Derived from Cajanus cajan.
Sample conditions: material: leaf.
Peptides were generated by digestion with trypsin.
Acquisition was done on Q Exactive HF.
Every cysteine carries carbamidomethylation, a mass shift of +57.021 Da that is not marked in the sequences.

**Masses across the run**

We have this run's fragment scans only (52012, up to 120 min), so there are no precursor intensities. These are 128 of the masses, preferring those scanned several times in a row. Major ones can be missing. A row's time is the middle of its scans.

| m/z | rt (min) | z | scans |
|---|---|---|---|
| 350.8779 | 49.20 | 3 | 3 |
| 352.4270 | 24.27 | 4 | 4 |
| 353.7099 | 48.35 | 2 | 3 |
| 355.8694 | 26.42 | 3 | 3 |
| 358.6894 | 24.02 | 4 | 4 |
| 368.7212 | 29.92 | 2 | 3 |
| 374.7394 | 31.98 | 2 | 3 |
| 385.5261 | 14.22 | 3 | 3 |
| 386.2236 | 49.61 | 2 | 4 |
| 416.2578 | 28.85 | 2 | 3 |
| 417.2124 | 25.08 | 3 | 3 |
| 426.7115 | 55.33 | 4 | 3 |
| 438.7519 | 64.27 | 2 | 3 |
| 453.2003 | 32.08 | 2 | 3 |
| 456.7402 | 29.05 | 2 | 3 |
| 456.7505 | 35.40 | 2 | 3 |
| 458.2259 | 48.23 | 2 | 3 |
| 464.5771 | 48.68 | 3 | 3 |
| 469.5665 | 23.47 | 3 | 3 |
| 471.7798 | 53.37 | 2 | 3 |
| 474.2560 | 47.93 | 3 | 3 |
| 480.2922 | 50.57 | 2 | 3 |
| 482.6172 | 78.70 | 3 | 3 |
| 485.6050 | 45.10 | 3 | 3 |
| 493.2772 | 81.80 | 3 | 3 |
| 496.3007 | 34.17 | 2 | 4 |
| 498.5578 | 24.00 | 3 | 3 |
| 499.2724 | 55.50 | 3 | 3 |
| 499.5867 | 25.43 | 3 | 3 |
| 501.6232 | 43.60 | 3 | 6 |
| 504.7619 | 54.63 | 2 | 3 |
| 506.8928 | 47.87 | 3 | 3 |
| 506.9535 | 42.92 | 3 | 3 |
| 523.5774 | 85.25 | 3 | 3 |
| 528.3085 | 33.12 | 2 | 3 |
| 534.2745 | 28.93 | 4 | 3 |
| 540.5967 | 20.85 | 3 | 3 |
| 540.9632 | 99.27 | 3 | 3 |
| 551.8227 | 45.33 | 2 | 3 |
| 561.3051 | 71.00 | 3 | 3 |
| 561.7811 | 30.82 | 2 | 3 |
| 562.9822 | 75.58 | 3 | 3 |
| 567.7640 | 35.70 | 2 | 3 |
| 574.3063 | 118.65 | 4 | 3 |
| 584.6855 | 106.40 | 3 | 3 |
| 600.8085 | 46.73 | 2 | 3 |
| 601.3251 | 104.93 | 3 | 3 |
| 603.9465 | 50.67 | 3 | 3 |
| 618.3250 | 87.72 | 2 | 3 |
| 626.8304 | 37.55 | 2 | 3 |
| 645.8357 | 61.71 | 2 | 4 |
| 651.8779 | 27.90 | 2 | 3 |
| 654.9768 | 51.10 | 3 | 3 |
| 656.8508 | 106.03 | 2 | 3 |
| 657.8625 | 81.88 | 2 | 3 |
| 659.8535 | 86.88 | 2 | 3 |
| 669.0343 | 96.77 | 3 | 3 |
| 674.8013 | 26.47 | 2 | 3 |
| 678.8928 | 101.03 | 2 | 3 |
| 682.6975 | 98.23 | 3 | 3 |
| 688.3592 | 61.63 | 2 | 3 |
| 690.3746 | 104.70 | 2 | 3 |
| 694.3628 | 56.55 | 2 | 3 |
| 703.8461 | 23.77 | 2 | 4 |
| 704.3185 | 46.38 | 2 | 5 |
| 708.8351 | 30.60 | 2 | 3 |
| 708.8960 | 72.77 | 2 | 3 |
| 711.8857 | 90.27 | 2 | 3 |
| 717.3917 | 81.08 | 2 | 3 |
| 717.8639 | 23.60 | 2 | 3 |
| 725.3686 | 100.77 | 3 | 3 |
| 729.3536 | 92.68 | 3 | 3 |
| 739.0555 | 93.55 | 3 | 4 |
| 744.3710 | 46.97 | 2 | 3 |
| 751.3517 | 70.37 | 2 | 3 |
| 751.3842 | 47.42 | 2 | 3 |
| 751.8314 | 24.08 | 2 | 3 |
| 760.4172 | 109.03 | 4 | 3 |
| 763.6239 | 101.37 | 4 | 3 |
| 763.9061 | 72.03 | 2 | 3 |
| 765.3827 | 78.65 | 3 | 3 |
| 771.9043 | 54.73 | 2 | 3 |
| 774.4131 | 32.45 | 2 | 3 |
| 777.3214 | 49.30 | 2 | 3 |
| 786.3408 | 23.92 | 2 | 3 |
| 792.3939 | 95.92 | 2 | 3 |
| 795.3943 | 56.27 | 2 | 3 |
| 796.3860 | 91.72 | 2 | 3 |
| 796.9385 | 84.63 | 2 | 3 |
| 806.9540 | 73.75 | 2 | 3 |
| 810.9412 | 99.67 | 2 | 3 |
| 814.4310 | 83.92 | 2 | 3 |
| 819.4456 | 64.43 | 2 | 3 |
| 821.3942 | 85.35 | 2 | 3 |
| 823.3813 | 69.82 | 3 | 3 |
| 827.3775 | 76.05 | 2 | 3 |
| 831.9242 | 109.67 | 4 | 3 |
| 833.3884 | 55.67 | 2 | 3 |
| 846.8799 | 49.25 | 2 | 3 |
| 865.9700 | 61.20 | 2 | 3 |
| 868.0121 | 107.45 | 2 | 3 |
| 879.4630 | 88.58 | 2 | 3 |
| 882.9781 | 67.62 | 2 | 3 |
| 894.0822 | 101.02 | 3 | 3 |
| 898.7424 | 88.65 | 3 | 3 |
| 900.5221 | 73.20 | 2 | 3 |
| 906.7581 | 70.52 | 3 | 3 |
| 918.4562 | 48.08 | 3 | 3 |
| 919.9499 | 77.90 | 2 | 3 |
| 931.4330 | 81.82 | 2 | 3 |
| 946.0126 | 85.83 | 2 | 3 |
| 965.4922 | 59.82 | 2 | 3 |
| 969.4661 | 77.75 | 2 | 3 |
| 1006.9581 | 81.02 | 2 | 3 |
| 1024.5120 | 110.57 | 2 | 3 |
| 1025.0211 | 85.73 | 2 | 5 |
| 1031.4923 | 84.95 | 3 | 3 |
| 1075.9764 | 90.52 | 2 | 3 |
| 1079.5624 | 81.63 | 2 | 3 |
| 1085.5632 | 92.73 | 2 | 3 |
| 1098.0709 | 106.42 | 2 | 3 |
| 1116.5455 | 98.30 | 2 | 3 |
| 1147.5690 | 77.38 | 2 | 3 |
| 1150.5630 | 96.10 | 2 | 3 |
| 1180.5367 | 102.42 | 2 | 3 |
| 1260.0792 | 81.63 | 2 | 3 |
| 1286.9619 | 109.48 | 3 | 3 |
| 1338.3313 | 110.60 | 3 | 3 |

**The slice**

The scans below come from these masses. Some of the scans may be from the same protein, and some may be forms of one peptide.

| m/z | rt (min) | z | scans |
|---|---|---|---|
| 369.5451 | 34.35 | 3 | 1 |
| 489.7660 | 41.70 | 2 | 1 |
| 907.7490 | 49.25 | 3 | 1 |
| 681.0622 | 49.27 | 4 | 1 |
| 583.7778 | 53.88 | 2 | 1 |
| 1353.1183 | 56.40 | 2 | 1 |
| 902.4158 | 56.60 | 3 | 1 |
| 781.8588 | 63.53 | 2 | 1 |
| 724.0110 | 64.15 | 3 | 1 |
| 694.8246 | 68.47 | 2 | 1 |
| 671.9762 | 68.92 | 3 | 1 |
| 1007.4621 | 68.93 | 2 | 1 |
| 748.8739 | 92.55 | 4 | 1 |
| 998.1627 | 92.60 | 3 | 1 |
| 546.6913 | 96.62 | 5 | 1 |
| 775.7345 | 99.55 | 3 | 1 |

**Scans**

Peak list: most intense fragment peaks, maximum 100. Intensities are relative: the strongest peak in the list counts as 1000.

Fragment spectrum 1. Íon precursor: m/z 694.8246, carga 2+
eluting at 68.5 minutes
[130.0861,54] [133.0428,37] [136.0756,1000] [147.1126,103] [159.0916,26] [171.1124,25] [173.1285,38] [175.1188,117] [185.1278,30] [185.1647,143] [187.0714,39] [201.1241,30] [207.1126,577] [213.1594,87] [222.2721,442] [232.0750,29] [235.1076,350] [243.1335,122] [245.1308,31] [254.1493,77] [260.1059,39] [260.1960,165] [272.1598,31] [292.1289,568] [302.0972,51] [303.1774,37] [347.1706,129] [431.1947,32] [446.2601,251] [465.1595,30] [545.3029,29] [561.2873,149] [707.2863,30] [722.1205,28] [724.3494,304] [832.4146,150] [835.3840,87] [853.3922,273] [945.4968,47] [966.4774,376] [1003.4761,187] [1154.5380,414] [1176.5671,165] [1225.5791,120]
Fragment annotation: y1-17 (130.0861); immonium Y (136.0756); y1 (147.1126); int GE (187.0714); a2 (207.1126); b2 (235.1076); int LE (243.1335); int ML (245.1308); int AGM (260.1059); y2 (260.1960); b3 (292.1289); int DGE (302.0972); int GMLE (431.1947); y4 (446.2601); int EYDG (465.1595); y5 (561.2873); y6 (724.3494); y7-18 (835.3840); y7 (853.3922); y8 (966.4774); y10 (1154.5380); y11 (1225.5791)
Top hit: YAGMLEYDGELK
Confidence: 0.99

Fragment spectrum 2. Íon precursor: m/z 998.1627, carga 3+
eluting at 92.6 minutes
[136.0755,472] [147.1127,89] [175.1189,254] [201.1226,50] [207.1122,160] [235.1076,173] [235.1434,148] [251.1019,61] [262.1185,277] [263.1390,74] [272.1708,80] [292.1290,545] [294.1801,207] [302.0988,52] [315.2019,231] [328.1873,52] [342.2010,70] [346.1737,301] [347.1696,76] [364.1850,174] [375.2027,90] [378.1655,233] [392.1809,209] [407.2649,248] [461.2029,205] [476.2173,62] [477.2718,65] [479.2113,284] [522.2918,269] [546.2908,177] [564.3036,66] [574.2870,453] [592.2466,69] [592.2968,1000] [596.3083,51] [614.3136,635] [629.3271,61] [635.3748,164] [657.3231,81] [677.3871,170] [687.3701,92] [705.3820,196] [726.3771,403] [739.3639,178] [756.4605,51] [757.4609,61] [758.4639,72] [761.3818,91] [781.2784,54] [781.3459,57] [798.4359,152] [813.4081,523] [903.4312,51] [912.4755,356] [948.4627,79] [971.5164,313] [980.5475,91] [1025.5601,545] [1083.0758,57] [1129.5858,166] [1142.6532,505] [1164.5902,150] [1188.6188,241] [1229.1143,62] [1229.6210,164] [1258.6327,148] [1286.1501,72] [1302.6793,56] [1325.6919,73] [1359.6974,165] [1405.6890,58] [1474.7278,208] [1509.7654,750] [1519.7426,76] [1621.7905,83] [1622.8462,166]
Fragment annotation: immonium Y (136.0755); y1 (175.1189); a2 (207.1122); b2 (235.1076); b3 (292.1290); int DGE (302.0988); y5 (629.3271); y6 (726.3771); y7 (813.4081); y8 (912.4755); y9 (1025.5601); y19^2 (1083.0758); y20^2 (1164.5902); y10 (1188.6188); y21^2 (1229.1143); y21^2 iso1 (1229.6210); y11 (1325.6919); y13 (1509.7654); y14 (1622.8462)
Top hit: YAGMLEYDGELKLPSHYLVSPPEIDR
Confidence: 0.99

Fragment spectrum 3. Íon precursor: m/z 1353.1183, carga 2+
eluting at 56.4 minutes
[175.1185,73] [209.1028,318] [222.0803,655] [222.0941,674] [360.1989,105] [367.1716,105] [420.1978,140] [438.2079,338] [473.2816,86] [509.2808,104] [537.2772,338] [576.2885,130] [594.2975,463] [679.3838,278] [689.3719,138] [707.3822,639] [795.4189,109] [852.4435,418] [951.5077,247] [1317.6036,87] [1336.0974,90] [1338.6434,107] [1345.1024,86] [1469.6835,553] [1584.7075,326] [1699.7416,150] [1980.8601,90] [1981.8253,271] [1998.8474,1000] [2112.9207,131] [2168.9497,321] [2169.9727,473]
Fragment annotation: y1 (175.1185); b2 (209.1028); y4 (360.1989); b4 (367.1716); b5-18 (420.1978); b5 (438.2079); y5 (473.2816); a6 (509.2808); b6 (537.2772); b7-18 (576.2885); b7 (594.2975); a8 (679.3838); b8-18 (689.3719); b8 (707.3822); y8 (795.4189); y9 (852.4435); y10 (951.5077); y27^2 (1317.6036); y14 (1338.6434); y15 (1469.6835); y16 (1584.7075); y17 (1699.7416); y20-17 (1981.8253); y20 (1998.8474); y22 (2168.9497)
Top hit: AHGTAVGLPSDDDMGNSEVGHNALGAGR
Confidence: 0.99

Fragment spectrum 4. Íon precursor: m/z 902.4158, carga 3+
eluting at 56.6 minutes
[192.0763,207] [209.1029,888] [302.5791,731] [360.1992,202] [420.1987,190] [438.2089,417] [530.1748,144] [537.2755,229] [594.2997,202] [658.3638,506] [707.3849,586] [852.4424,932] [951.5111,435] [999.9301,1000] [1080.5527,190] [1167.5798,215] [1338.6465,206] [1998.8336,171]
Same neutral mass as scan 3, at another charge and at about the same time. The peaks in common include scan 3's b6, b7, b8, y4, y9, y10, y14 and y20.
Fragment annotation: b2 (209.1029); y4 (360.1992); b5-18 (420.1987); b5 (438.2089); int PSDDD (530.1748); b6 (537.2755); b7 (594.2997); y7 (658.3638); b8 (707.3849); y9 (852.4424); y10 (951.5111); y20^2 (999.9301); y11 (1080.5527); y12 (1167.5798); y14 (1338.6465); y20 (1998.8336)
Top hit: AHGTAVGLPSDDDMGNSEVGHNALGAGR
Confidence: 0.90

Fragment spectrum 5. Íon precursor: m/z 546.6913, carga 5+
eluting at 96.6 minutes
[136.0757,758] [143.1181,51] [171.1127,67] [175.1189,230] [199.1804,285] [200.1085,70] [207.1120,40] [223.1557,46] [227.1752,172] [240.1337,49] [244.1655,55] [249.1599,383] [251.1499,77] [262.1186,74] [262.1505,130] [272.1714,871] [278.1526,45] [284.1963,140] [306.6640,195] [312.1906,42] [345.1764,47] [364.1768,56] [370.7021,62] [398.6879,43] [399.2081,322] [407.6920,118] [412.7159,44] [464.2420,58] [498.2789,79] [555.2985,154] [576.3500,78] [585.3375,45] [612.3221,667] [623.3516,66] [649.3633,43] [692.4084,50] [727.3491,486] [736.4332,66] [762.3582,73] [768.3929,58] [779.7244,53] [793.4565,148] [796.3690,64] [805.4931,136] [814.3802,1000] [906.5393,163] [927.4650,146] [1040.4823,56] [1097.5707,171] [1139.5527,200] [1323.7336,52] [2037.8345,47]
Fragment annotation: immonium Y (136.0757); int IG-28 (143.1181); int IG (171.1127); y1 (175.1189); int LI-28 (199.1804); y3^2 (200.1085); int LH-28 (223.1557); int LI (227.1752); a2 (249.1599); int LH (251.1499); y2 (262.1505); y5^2 (278.1526); int LIG (284.1963); y6^2 (306.6640); int KES (345.1764); y7^2 (364.1768); y8-18^2 (398.6879); y3 (399.2081); y8^2 (407.6920); y4 (498.2789); y5 (555.2985); y6 (612.3221); y7 (727.3491); b6 (768.3929); y8-18 (796.3690); y8 (814.3802); y9 (927.4650); y11 (1097.5707); y13 (1323.7336)
Top hit: YIKESFETGTLHLIGLLSDGGVHSR
Confidence: 0.99

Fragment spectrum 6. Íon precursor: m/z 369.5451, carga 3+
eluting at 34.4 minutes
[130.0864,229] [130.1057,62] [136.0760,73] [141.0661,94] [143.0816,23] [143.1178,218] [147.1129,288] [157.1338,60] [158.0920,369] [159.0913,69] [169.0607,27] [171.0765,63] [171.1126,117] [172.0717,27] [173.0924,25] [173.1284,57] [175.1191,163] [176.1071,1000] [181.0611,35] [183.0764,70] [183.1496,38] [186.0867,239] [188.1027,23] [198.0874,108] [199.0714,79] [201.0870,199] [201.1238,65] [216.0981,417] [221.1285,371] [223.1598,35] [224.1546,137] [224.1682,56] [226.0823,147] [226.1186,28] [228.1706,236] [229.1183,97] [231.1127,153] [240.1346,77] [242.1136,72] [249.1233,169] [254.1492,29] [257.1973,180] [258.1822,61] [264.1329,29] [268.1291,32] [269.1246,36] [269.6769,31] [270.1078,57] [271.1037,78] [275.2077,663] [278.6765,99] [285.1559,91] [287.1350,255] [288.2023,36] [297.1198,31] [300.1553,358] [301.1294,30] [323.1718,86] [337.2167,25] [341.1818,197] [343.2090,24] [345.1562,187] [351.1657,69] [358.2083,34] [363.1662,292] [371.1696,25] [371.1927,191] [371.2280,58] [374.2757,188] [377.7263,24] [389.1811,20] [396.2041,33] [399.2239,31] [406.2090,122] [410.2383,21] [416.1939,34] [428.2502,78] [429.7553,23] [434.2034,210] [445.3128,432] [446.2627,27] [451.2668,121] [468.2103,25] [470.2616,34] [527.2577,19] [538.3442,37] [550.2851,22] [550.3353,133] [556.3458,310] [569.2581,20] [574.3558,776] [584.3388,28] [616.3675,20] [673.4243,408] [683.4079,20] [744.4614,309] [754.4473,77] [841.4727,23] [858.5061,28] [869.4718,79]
Fragment annotation: y1-17 (130.0864); int AV-28 (143.1178); y1 (147.1129); int NA-28 (158.0920); int AV (171.1126); int EA-28 (173.0924); int EA-18 (183.0764); int NA (186.0867); int TN-28 (188.1027); int TN-18 (198.0874); int EA (201.0870); int VE-28 (201.1238); int TN (216.0981); a2 (221.1285); y4^2 (223.1598); int VK (228.1706); int VE (229.1183); b2-18 (231.1127); b2 (249.1233); y2-18 (257.1973); y2-17 (258.1822); int TNA-18 (269.1246); y2 (275.2077); y5-18^2 (278.6765); int NAV (285.1559); int TNA (287.1350); int AVE (300.1553); y6^2 (337.2167); b3-18 (345.1562); b3 (363.1662); int AVEA (371.1927); y3 (374.2757); int VEAV (399.2239); a4 (406.2090); b4-18 (416.1939); int EAVK (428.2502); y8^2 (429.7553); b4 (434.2034); y4 (445.3128); y5-18 (556.3458); y5 (574.3558); y6 (673.4243); y7 (744.4614); y8-17 (841.4727); y8 (858.5061)
Top hit: FTNAVEAVKK
Confidence: 0.99

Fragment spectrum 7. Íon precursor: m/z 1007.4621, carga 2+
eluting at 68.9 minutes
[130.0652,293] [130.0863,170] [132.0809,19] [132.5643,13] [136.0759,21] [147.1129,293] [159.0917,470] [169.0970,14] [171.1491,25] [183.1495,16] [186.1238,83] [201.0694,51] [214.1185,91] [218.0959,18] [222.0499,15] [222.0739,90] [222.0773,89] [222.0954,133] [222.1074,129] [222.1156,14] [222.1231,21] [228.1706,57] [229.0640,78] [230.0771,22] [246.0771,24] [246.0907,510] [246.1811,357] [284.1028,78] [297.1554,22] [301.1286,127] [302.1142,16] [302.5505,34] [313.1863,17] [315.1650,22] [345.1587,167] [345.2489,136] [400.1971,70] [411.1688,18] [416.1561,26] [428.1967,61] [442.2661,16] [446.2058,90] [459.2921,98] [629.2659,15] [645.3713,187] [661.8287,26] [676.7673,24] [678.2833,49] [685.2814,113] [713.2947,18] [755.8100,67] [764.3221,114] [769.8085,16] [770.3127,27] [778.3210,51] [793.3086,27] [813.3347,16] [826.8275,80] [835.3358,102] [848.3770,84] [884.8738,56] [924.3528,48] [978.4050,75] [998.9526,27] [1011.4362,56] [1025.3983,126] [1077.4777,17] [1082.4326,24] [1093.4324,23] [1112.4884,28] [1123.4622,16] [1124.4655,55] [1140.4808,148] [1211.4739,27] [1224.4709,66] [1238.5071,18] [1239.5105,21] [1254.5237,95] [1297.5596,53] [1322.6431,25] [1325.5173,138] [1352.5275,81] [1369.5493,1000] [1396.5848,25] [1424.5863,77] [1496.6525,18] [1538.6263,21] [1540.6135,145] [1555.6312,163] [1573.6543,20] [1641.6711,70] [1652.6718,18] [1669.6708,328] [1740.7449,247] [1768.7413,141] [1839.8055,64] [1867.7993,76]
Fragment annotation: y1-17 (130.0863); immonium Y (136.0759); y1 (147.1129); immonium W (159.0917); int NV-28 (186.1238); int NV (214.1185); a2 (218.0959); y2-18 (228.1706); b2-17 (229.0640); int ND (230.0771); b2 (246.0907); y2 (246.1811); int NVT-18 (297.1554); int WN (301.1286); int DW (302.1142); int NVV (313.1863); int NVT (315.1650); b3 (345.1587); y3 (345.2489); int WNV (400.1971); int NDW (416.1561); b4-18 (428.1967); y4-17 (442.2661); b4 (446.2058); y4 (459.2921); y5 (645.3713); y10^2 (661.8287); b11-17^2 (676.7673); b11^2 (685.2814); b12-17^2 (769.8085); b12-17^2 iso1 (770.3127); b12^2 (778.3210); b13-17^2 (826.8275); b13^2 (835.3358); b7 (848.3770); b14^2 (884.8738); precursor-17^2 (998.9526); b8 (1011.4362); a9 (1112.4884); b9-17 (1123.4622); b9 (1140.4808); b10 (1254.5237); y10 (1322.6431); b11-17 (1352.5275); b11 (1369.5493); b12 (1555.6312); a13 (1641.6711); b13 (1669.6708); a14 (1740.7449); b14 (1768.7413); a15 (1839.8055); b15 (1867.7993)
Top hit: MNVTMDRYENDWNVVK
Confidence: 0.99

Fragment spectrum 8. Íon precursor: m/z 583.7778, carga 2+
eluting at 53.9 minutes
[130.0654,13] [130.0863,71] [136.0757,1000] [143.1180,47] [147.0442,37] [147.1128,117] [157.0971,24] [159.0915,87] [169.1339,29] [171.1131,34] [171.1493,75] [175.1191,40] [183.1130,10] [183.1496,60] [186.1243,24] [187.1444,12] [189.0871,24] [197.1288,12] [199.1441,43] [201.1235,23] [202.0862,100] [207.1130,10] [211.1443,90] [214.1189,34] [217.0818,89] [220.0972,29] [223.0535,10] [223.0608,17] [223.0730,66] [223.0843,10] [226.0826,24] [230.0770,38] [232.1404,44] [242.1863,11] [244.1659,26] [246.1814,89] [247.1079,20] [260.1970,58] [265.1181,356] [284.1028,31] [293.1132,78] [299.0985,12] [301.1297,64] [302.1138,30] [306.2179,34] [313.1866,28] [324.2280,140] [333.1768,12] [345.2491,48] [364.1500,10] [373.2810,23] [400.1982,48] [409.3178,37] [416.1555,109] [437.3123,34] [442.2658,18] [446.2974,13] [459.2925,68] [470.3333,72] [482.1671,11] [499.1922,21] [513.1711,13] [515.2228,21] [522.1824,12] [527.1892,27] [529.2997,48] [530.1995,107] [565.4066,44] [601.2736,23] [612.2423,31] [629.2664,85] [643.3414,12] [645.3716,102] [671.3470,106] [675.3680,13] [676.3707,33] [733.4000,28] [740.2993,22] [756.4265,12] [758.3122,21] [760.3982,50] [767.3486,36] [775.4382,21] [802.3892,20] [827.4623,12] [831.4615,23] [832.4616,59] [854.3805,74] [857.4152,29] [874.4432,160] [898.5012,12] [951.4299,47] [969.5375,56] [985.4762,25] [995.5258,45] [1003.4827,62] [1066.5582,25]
Relative to scan 7, this peptide measures about 847.37 Da lighter. Shared peaks include that scan's y1, y2, y3, y4 and y5. Moved by the same mass: that scan's b9 to 293.1132 (b2 here), b11 to 522.1824 (b4 here).
Fragment annotation: y1-17 (130.0863); immonium Y (136.0757); y1 (147.1128); immonium W (159.0915); int NV-28 (186.1243); int NV (214.1189); int ND (230.0770); y2 (246.1814); a2 (265.1181); b2 (293.1132); int WN (301.1297); int DW (302.1138); int NVV (313.1866); y3 (345.2491); int WNV (400.1982); int NDW (416.1555); y4-17 (442.2658); y4 (459.2925); int DWNV (515.2228); b4 (522.1824); int NDWN (530.1995); y5 (645.3716); y6 (760.3982); y7-17 (857.4152); y7 (874.4432); y8-18 (985.4762); y8 (1003.4827)
Top hit: YENDWNVVK
Confidence: 0.99
Probable co-eluting peptide: VVAAALNPVDAK [z=2] - b2 (199.1441); y3 (333.1768); y5 (529.2997); y6 (643.3414); y7 (756.4265); y8 (827.4623); y9 (898.5012); y10 (969.5375)

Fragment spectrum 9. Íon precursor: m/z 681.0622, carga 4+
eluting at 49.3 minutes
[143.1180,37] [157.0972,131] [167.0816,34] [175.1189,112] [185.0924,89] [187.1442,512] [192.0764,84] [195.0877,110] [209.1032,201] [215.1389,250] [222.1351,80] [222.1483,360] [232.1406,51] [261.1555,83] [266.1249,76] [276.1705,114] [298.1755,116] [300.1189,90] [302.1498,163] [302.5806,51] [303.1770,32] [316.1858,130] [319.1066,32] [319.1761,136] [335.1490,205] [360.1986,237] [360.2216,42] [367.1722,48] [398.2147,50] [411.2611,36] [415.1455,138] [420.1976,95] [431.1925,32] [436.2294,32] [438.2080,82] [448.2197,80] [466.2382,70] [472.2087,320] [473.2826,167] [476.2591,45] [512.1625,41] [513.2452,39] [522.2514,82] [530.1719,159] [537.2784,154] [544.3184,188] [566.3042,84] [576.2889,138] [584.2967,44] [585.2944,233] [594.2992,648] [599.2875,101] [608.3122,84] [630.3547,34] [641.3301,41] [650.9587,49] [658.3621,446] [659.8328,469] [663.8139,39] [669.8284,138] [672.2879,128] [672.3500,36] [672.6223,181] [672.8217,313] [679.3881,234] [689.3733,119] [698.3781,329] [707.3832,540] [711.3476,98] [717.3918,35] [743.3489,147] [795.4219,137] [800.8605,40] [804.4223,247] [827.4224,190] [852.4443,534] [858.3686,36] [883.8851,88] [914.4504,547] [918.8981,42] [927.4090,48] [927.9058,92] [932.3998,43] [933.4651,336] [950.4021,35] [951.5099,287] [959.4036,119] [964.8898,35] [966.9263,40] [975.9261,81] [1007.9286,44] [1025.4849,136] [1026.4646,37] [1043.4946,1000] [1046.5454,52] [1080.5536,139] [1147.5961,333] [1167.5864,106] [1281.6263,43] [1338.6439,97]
Relative to scan 4, this peptide measures about 15.99 Da heavier. The peaks in common include scan 4's b8, y4, y7, y9, y10, y11, y12 and y14. Shifted by that mass, divided by the ion's charge: that scan's y20^2 to 1007.9286.
Fragment annotation: y1 (175.1189); b2 (209.1032); y2 (232.1406); b3 (266.1249); int LPS (298.1755); int PSD (300.1189); y3 (303.1770); int M(+15.99)GN (319.1066); y4 (360.1986); b4 (367.1722); y8^2 (398.2147); int PSDD (415.1455); b5-18 (420.1976); int HNAL (436.2294); b5 (438.2080); y5 (473.2826); y10^2 (476.2591); int PSDDD (530.1719); b6 (537.2784); y6 (544.3184); a7 (566.3042); b7-18 (576.2889); y12^2 (584.2967); b7 (594.2992); y7 (658.3621); y14^2 (669.8284); y20^3 (672.2879); y20^3 iso1 (672.6223); a8 (679.3881); b8-18 (689.3733); b8 (707.3832); y15-64^2 (711.3476); y15^2 (743.3489); y8 (795.4219); y16^2 (800.8605); y9 (852.4443); y17^2 (858.3686); y19-64^2 (927.4090); y19-64^2 iso1 (927.9058); y19-18^2 (950.4021); y10 (951.5099); y19^2 (959.4036); y20-64^2 (975.9261); y20^2 (1007.9286); y11 (1080.5536); y12 (1167.5864); y13 (1281.6263); y14 (1338.6439)
Top hit: AHGTAVGLPSDDDM(+15.99)GNSEVGHNALGAGR
Confidence: 0.99
Probable co-eluting peptide: TITLESSAAQVNK [z=2] - b2 (215.1389); y2 (261.1555); b3 (316.1858); y3 (360.2216); y6 (630.3547); y7 (717.3918); y8 (804.4223); y9 (933.4651); y10 (1046.5454); y11 (1147.5961)

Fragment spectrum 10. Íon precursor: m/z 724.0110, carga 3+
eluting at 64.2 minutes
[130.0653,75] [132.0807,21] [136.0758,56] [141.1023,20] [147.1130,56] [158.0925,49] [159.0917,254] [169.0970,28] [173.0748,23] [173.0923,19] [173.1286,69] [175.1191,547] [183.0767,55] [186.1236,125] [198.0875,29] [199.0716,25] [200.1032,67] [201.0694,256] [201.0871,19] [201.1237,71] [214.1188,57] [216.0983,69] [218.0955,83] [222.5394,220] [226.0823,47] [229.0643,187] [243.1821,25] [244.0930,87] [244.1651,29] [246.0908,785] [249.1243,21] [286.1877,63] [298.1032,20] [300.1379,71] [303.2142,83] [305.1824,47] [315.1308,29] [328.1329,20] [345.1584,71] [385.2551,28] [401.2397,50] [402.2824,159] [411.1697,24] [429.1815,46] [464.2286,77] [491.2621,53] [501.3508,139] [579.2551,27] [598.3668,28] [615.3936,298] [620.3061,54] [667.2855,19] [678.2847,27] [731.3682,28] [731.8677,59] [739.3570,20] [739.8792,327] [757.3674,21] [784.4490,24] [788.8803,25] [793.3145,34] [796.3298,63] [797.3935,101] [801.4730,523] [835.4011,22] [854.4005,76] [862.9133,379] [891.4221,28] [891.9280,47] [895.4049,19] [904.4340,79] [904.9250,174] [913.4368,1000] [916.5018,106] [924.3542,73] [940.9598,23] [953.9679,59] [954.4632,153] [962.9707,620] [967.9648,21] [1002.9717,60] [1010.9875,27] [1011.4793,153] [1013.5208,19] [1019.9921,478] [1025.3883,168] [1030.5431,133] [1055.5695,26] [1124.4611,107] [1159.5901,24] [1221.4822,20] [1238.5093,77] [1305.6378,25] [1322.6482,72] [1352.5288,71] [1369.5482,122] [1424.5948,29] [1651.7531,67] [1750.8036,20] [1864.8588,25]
Against scan 7, the neutral mass is about 156.10 Da heavier. Recurring here: that scan's b2, b3 and b11. Shifted by that mass: scan 7's y1 to 303.2142 (y2 here), y2 to 402.2824 (y3 here), y3 to 501.3508 (y4 here), y4 to 615.3936 (y5 here), y5 to 801.4730 (y6 here).
Fragment annotation: immonium Y (136.0758); y1-17 (158.0925); immonium W (159.0917); int VT-28 (173.1286); y1 (175.1191); int NV-28 (186.1236); int VT (201.1237); int NV (214.1188); int EN-28 (216.0983); a2 (218.0955); int EN-18 (226.0823); b2-17 (229.0643); int EN (244.0930); b2 (246.0908); y2-17 (286.1877); y2 (303.2142); b3-17 (328.1329); b3 (345.1584); y3-17 (385.2551); y6^2 (401.2397); y3 (402.2824); b4-17 (429.1815); y4 (501.3508); y5-17 (598.3668); y5 (615.3936); y11-17^2 (731.3682); y11^2 (739.8792); y6-17 (784.4490); y12-17^2 (788.8803); y12^2 (797.3935); y6 (801.4730); y13-17^2 (854.4005); y13^2 (862.9133); y14-18^2 (904.4340); y14-17^2 (904.9250); y14^2 (913.4368); y7 (916.5018); y15-18^2 (953.9679); y15-17^2 (954.4632); y15^2 (962.9707); y16-18^2 (1010.9875); y16-17^2 (1011.4793); y8-17 (1013.5208); y16^2 (1019.9921); y8 (1030.5431); y9 (1159.5901); y10 (1322.6482); b11-17 (1352.5288); b11 (1369.5482)
Top hit: MNVTMDRYENDWNVVKR
Confidence: 0.99

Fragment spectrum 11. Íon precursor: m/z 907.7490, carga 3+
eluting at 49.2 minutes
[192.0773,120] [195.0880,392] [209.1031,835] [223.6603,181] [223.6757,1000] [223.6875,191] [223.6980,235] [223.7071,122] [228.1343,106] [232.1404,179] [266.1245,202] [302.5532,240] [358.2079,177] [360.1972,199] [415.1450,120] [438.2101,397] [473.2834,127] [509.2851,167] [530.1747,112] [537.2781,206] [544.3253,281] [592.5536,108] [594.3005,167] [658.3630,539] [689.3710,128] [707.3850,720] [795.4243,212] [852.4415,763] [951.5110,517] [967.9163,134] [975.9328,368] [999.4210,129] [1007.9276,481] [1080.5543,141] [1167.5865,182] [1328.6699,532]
Same neutral mass as scan 9, in a different charge state and at about the same time. Recurring here: that scan's y6, y7, y8, y9, y10, y11, y12 and y20^2.
Fragment annotation: int HG (195.0880); b2 (209.1031); int AVG (228.1343); y2 (232.1404); b3 (266.1245); y4 (360.1972); int PSDD (415.1450); b5 (438.2101); y5 (473.2834); a6 (509.2851); int PSDDD (530.1747); b6 (537.2781); y6 (544.3253); b7 (594.3005); y7 (658.3630); b8-18 (689.3710); b8 (707.3850); y8 (795.4243); y9 (852.4415); y10 (951.5110); y20-64^2 (975.9328); y20-17^2 (999.4210); y20^2 (1007.9276); y11 (1080.5543); y12 (1167.5865)
Top hit: AHGTAVGLPSDDDM(+15.99)GNSEVGHNALGAGR
Confidence: 0.99

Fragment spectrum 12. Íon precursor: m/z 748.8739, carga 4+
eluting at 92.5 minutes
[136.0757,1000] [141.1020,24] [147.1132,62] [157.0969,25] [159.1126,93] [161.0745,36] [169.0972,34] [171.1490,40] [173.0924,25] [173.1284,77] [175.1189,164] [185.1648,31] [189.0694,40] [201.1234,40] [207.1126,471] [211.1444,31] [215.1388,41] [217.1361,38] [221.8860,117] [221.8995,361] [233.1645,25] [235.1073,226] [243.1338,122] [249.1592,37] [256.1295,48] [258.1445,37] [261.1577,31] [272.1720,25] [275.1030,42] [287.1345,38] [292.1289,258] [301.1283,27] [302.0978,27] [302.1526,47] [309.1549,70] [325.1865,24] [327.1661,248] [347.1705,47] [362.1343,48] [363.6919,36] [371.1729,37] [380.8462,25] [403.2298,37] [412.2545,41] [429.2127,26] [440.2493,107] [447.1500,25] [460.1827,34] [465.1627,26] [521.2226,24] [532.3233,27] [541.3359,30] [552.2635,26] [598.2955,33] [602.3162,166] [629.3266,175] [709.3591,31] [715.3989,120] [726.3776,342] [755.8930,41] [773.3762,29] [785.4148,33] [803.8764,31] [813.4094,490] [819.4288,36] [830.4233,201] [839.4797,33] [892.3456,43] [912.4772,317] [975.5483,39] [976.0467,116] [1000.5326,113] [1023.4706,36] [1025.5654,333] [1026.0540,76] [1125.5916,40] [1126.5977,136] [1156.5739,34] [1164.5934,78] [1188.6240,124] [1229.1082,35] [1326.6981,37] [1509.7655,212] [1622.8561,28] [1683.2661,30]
The same neutral mass as scan 2, at another charge and at about the same time. Recurring here: that scan's y7, y8, y9, y10, y13, y14, y20^2 and y21^2.
Fragment annotation: immonium Y (136.0757); int GM-28 (161.0745); y1 (175.1189); int GM (189.0694); a2 (207.1126); int LP (211.1444); int LE-28 (215.1388); b2 (235.1073); int LE (243.1338); b3 (292.1289); int HY (301.1283); int DGE (302.0978); int GML (302.1526); y6^2 (363.6919); y3 (403.2298); int EYDG (465.1627); int LEYD (521.2226); int PPEID (552.2635); int PSHYL (598.2955); y5 (629.3266); y6 (726.3776); y7 (813.4094); y8 (912.4772); y9 (1025.5654); y20^2 (1164.5934); y10 (1188.6240); y21^2 (1229.1082); y13 (1509.7655); y14 (1622.8561)
Top hit: YAGMLEYDGELKLPSHYLVSPPEIDR
Confidence: 0.99

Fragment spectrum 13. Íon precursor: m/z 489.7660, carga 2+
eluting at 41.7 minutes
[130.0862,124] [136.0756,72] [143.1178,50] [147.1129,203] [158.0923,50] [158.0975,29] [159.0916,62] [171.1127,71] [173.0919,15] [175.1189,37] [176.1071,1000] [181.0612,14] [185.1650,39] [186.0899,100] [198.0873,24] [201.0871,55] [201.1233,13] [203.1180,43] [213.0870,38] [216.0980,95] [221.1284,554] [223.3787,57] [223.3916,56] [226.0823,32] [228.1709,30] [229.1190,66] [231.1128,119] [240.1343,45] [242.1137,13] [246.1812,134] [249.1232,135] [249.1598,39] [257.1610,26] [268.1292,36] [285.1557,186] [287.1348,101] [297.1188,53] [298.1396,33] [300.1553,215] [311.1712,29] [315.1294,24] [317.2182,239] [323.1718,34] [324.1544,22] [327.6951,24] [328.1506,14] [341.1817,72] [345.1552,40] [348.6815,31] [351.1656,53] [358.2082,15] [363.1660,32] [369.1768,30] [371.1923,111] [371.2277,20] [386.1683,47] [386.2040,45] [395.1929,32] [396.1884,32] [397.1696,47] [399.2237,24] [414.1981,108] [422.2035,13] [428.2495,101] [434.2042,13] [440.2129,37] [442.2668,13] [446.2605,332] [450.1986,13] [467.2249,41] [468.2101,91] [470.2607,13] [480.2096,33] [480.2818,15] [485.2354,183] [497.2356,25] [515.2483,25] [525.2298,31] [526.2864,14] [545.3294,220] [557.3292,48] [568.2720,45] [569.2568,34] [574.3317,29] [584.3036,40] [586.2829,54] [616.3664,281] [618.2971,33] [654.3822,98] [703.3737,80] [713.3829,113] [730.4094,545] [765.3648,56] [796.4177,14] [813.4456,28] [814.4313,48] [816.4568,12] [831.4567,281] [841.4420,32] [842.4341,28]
Relative to scan 6, the neutral mass is about 128.10 Da lighter. The peaks in common include scan 6's b2, b3, b4 and y1. Shifted by that mass: scan 6's y3 to 246.1812 (y2 here), y4 to 317.2182 (y3 here), y5 to 446.2605 (y4 here), y6 to 545.3294 (y5 here), y7 to 616.3664 (y6 here).
Fragment annotation: y1-17 (130.0862); int AV-28 (143.1178); y1 (147.1129); int AV (171.1127); int EA-28 (173.0919); int TN-18 (198.0873); int EA (201.0871); int VE-28 (201.1233); int TN (216.0980); a2 (221.1284); y2-18 (228.1709); int VE (229.1190); b2-18 (231.1128); y2 (246.1812); b2 (249.1232); int NAV (285.1557); int TNA (287.1348); int AVE (300.1553); y3 (317.2182); b3-18 (345.1552); b3 (363.1660); int AVEA (371.1923); int TNAV (386.2040); int VEAV (399.2237); int NAVE (414.1981); y4-18 (428.2495); b4 (434.2042); y4 (446.2605); y5 (545.3294); y6 (616.3664); y7-17 (713.3829); y7 (730.4094); y8-18 (813.4456); y8-17 (814.4313); y8 (831.4567)
Top hit: FTNAVEAVK
Confidence: 0.99

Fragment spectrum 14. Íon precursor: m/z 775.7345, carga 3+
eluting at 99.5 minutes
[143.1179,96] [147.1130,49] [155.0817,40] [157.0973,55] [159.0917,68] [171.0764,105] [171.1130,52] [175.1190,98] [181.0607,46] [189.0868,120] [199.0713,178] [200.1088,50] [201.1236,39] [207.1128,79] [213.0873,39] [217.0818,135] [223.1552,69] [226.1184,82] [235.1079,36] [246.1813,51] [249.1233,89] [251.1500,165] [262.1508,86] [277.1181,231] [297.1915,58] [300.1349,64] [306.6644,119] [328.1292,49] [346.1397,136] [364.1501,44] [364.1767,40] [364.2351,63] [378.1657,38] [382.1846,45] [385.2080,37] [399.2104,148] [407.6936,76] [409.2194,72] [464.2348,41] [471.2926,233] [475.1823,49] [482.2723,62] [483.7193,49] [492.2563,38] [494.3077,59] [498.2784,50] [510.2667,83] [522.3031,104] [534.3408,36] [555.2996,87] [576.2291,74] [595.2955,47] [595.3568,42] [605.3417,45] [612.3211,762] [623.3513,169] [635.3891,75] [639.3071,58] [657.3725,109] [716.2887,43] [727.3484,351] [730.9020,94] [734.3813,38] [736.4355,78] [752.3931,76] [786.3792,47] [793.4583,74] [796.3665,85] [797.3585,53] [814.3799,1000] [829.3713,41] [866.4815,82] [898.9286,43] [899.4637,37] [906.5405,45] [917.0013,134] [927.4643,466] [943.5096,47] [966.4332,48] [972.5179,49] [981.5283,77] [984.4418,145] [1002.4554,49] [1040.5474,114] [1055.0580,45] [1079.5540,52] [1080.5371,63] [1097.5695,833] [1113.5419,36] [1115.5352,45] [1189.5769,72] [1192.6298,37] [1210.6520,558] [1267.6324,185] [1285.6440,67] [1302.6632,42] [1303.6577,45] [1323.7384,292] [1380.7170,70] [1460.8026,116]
Relative to scan 5, the neutral mass is about 404.24 Da lighter. Recurring here: scan 5's y6^2, y7, y7^2, y8, y8^2, y9, y11 and y13. Shifted by that mass: that scan's b6 to 364.1501 (b3 here).
Fragment annotation: int IG-28 (143.1179); int GV (157.0973); int IG (171.1130); y1 (175.1190); a2 (189.0868); b2-18 (199.0713); y3^2 (200.1088); int LS (201.1236); int SF-28 (207.1128); b2 (217.0818); int LH-28 (223.1552); int SF (235.1079); int FE-28 (249.1233); int LH (251.1500); y2 (262.1508); int FE (277.1181); y6^2 (306.6644); b3-18 (346.1397); b3 (364.1501); y7^2 (364.1767); int LHL (364.2351); int FET (378.1657); y3-17 (382.1846); y3 (399.2104); y8^2 (407.6936); int GTLH (409.2194); y9^2 (464.2348); b4-18 (475.1823); y4 (498.2784); y5 (555.2996); b5-18 (576.2291); y6-17 (595.2955); y6 (612.3211); y7 (727.3484); y14^2 (730.9020); y8-18 (796.3665); y8-17 (797.3585); y8 (814.3799); y17^2 (866.4815); y18^2 (917.0013); y9 (927.4643); y19-18^2 (972.5179); y19^2 (981.5283); b9-18 (984.4418); b9 (1002.4554); y10 (1040.5474); y20^2 (1055.0580); y11-18 (1079.5540); y11-17 (1080.5371); y11 (1097.5695); b10 (1115.5352); y12 (1210.6520); b12-18 (1267.6324); b12 (1285.6440); y13 (1323.7384); b13-18 (1380.7170); y14 (1460.8026)
Top hit: ESFETGTLHLIGLLSDGGVHSR
Confidence: 0.99

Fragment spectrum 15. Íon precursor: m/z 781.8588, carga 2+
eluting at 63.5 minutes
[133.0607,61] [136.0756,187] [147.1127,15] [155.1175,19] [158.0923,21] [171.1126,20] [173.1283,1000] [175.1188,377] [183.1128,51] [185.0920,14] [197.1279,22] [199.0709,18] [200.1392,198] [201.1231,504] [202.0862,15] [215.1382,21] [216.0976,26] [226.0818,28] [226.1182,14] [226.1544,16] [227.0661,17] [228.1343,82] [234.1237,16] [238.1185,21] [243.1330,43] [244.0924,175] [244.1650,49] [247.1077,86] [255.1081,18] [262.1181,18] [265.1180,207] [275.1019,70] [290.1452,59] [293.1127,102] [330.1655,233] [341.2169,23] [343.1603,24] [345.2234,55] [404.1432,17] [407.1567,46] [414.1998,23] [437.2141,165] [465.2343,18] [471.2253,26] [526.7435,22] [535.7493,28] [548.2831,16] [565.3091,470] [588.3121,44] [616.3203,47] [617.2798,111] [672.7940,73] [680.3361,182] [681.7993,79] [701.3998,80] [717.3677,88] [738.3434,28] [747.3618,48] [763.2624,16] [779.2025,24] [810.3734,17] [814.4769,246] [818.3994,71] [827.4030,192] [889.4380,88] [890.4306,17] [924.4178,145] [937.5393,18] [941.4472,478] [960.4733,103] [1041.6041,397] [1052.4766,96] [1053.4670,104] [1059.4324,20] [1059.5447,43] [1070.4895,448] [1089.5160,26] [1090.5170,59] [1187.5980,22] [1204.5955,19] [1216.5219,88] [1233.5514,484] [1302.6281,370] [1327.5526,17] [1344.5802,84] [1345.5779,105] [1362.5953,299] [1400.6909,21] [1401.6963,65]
Fragment annotation: immonium Y (136.0756); y1-17 (158.0923); a2 (173.1283); y1 (175.1188); b2-18 (183.1128); b2 (201.1231); int LE-28 (215.1382); int EN-28 (216.0976); int EN-18 (226.0818); int NF-28 (234.1237); int LE (243.1330); int EN (244.0924); int NF (262.1181); int EY-28 (265.1180); int EY-18 (275.1019); y2 (290.1452); int EY (293.1127); b3 (330.1655); int YEN (407.1567); y3 (437.2141); y7^2 (471.2253); y8-18^2 (526.7435); y8^2 (535.7493); y4-17 (548.2831); y4 (565.3091); y9^2 (617.2798); y10-18^2 (672.7940); y5 (680.3361); y10^2 (681.7993); y11^2 (738.3434); y6-17 (810.3734); y6 (827.4030); y7-17 (924.4178); y7 (941.4472); y8-18 (1052.4766); y8-17 (1053.4670); y8 (1070.4895); y9-17 (1216.5219); y9 (1233.5514); y10-18 (1344.5802); y10-17 (1345.5779); y10 (1362.5953)
Top hit: SLEYENFDKFDR
Confidence: 0.99

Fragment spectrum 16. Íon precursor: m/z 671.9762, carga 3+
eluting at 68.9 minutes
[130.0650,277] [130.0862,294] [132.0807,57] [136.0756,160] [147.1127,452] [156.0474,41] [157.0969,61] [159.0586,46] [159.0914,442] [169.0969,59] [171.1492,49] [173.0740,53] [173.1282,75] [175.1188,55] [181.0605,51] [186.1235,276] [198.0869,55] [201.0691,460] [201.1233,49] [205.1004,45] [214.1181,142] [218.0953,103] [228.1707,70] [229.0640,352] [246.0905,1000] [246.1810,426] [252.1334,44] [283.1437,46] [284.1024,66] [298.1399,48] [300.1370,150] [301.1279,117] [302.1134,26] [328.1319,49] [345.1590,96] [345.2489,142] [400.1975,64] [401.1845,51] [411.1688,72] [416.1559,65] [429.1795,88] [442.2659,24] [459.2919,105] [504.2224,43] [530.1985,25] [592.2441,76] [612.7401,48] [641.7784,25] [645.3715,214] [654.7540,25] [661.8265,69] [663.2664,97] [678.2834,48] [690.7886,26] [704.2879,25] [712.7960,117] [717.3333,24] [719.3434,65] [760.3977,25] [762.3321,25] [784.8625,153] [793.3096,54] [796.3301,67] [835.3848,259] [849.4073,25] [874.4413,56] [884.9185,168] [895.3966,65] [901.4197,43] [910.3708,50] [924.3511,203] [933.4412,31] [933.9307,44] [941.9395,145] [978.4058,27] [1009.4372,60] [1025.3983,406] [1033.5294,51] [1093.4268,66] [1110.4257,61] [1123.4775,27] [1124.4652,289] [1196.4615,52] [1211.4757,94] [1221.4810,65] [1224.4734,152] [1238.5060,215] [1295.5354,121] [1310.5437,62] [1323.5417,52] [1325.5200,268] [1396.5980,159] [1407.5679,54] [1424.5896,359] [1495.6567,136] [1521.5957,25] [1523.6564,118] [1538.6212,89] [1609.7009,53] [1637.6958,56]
Same neutral mass as scan 7, in a different charge state and at about the same time. Shared peaks include that scan's b2, b3, y1, y2, y3, y4, y5 and y10^2.
Fragment annotation: y1-17 (130.0862); immonium Y (136.0756); y1 (147.1127); immonium W (159.0914); y3^2 (173.1282); int NV-28 (186.1235); int VT (201.1233); int NV (214.1181); a2 (218.0953); y2-18 (228.1707); b2-17 (229.0640); b2 (246.0905); y2 (246.1810); int WN (301.1279); int DW (302.1134); b3-17 (328.1319); b3 (345.1590); y3 (345.2489); int WNV (400.1975); int NDW (416.1559); b4-17 (429.1795); y4-17 (442.2659); y4 (459.2919); int TMDR (504.2224); int NDWN (530.1985); y5 (645.3715); y10^2 (661.8265); y11^2 (719.3434); y6 (760.3977); y12^2 (784.8625); y13^2 (835.3848); y7 (874.4413); y14^2 (884.9185); y15^2 (941.9395)
Top hit: MNVTMDRYENDWNVVK
Confidence: 0.99

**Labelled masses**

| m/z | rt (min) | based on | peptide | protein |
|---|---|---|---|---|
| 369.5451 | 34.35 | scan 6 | FTNAVEAVKK | 2,3-bisphosphoglycerate-independent phosphoglycerate mutase (A0A151RIP9) |
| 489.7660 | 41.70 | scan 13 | FTNAVEAVK | 2,3-bisphosphoglycerate-independent phosphoglycerate mutase (A0A151RIP9) |
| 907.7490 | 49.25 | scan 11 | AHGTAVGLPSDDDM(+15.99)GNSEVGHNALGAGR | 2,3-bisphosphoglycerate-independent phosphoglycerate mutase (A0A151RIP9) |
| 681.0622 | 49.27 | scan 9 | AHGTAVGLPSDDDM(+15.99)GNSEVGHNALGAGR | 2,3-bisphosphoglycerate-independent phosphoglycerate mutase (A0A151RIP9) |
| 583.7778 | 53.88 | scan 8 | YENDWNVVK | 2,3-bisphosphoglycerate-independent phosphoglycerate mutase (A0A151RIP9) |
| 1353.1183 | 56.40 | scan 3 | AHGTAVGLPSDDDMGNSEVGHNALGAGR | 2,3-bisphosphoglycerate-independent phosphoglycerate mutase (A0A151RIP9) |
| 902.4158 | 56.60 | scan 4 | AHGTAVGLPSDDDMGNSEVGHNALGAGR | 2,3-bisphosphoglycerate-independent phosphoglycerate mutase (A0A151RIP9) |
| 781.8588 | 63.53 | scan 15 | SLEYENFDKFDR | 2,3-bisphosphoglycerate-independent phosphoglycerate mutase (A0A151RIP9) |
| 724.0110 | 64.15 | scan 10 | MNVTMDRYENDWNVVKR | 2,3-bisphosphoglycerate-independent phosphoglycerate mutase (A0A151RIP9) |
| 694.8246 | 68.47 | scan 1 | YAGMLEYDGELK | 2,3-bisphosphoglycerate-independent phosphoglycerate mutase (A0A151RIP9) |
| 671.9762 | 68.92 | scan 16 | MNVTMDRYENDWNVVK | 2,3-bisphosphoglycerate-independent phosphoglycerate mutase (A0A151RIP9) |
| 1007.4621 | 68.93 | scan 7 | MNVTMDRYENDWNVVK | 2,3-bisphosphoglycerate-independent phosphoglycerate mutase (A0A151RIP9) |
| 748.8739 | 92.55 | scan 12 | YAGMLEYDGELKLPSHYLVSPPEIDR | 2,3-bisphosphoglycerate-independent phosphoglycerate mutase (A0A151RIP9) |
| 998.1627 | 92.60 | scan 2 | YAGMLEYDGELKLPSHYLVSPPEIDR | 2,3-bisphosphoglycerate-independent phosphoglycerate mutase (A0A151RIP9) |
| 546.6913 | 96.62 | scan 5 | YIKESFETGTLHLIGLLSDGGVHSR | 2,3-bisphosphoglycerate-independent phosphoglycerate mutase (A0A151RIP9) |
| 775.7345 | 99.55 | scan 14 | ESFETGTLHLIGLLSDGGVHSR | 2,3-bisphosphoglycerate-independent phosphoglycerate mutase (A0A151RIP9) |

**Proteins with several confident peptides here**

- Scans 1, 2, 3, 4, 5, 6, 7, 8, 9, 10, 11, 12, 13, 14, 15 and 16: 11 peptides of 2,3-bisphosphoglycerate-independent phosphoglycerate mutase (KK1_036212, A0A151RIP9). These scans cover residues 17-44, 70-94, 159-175, 189-198, 248-259 and 267-292 of its 510 residues.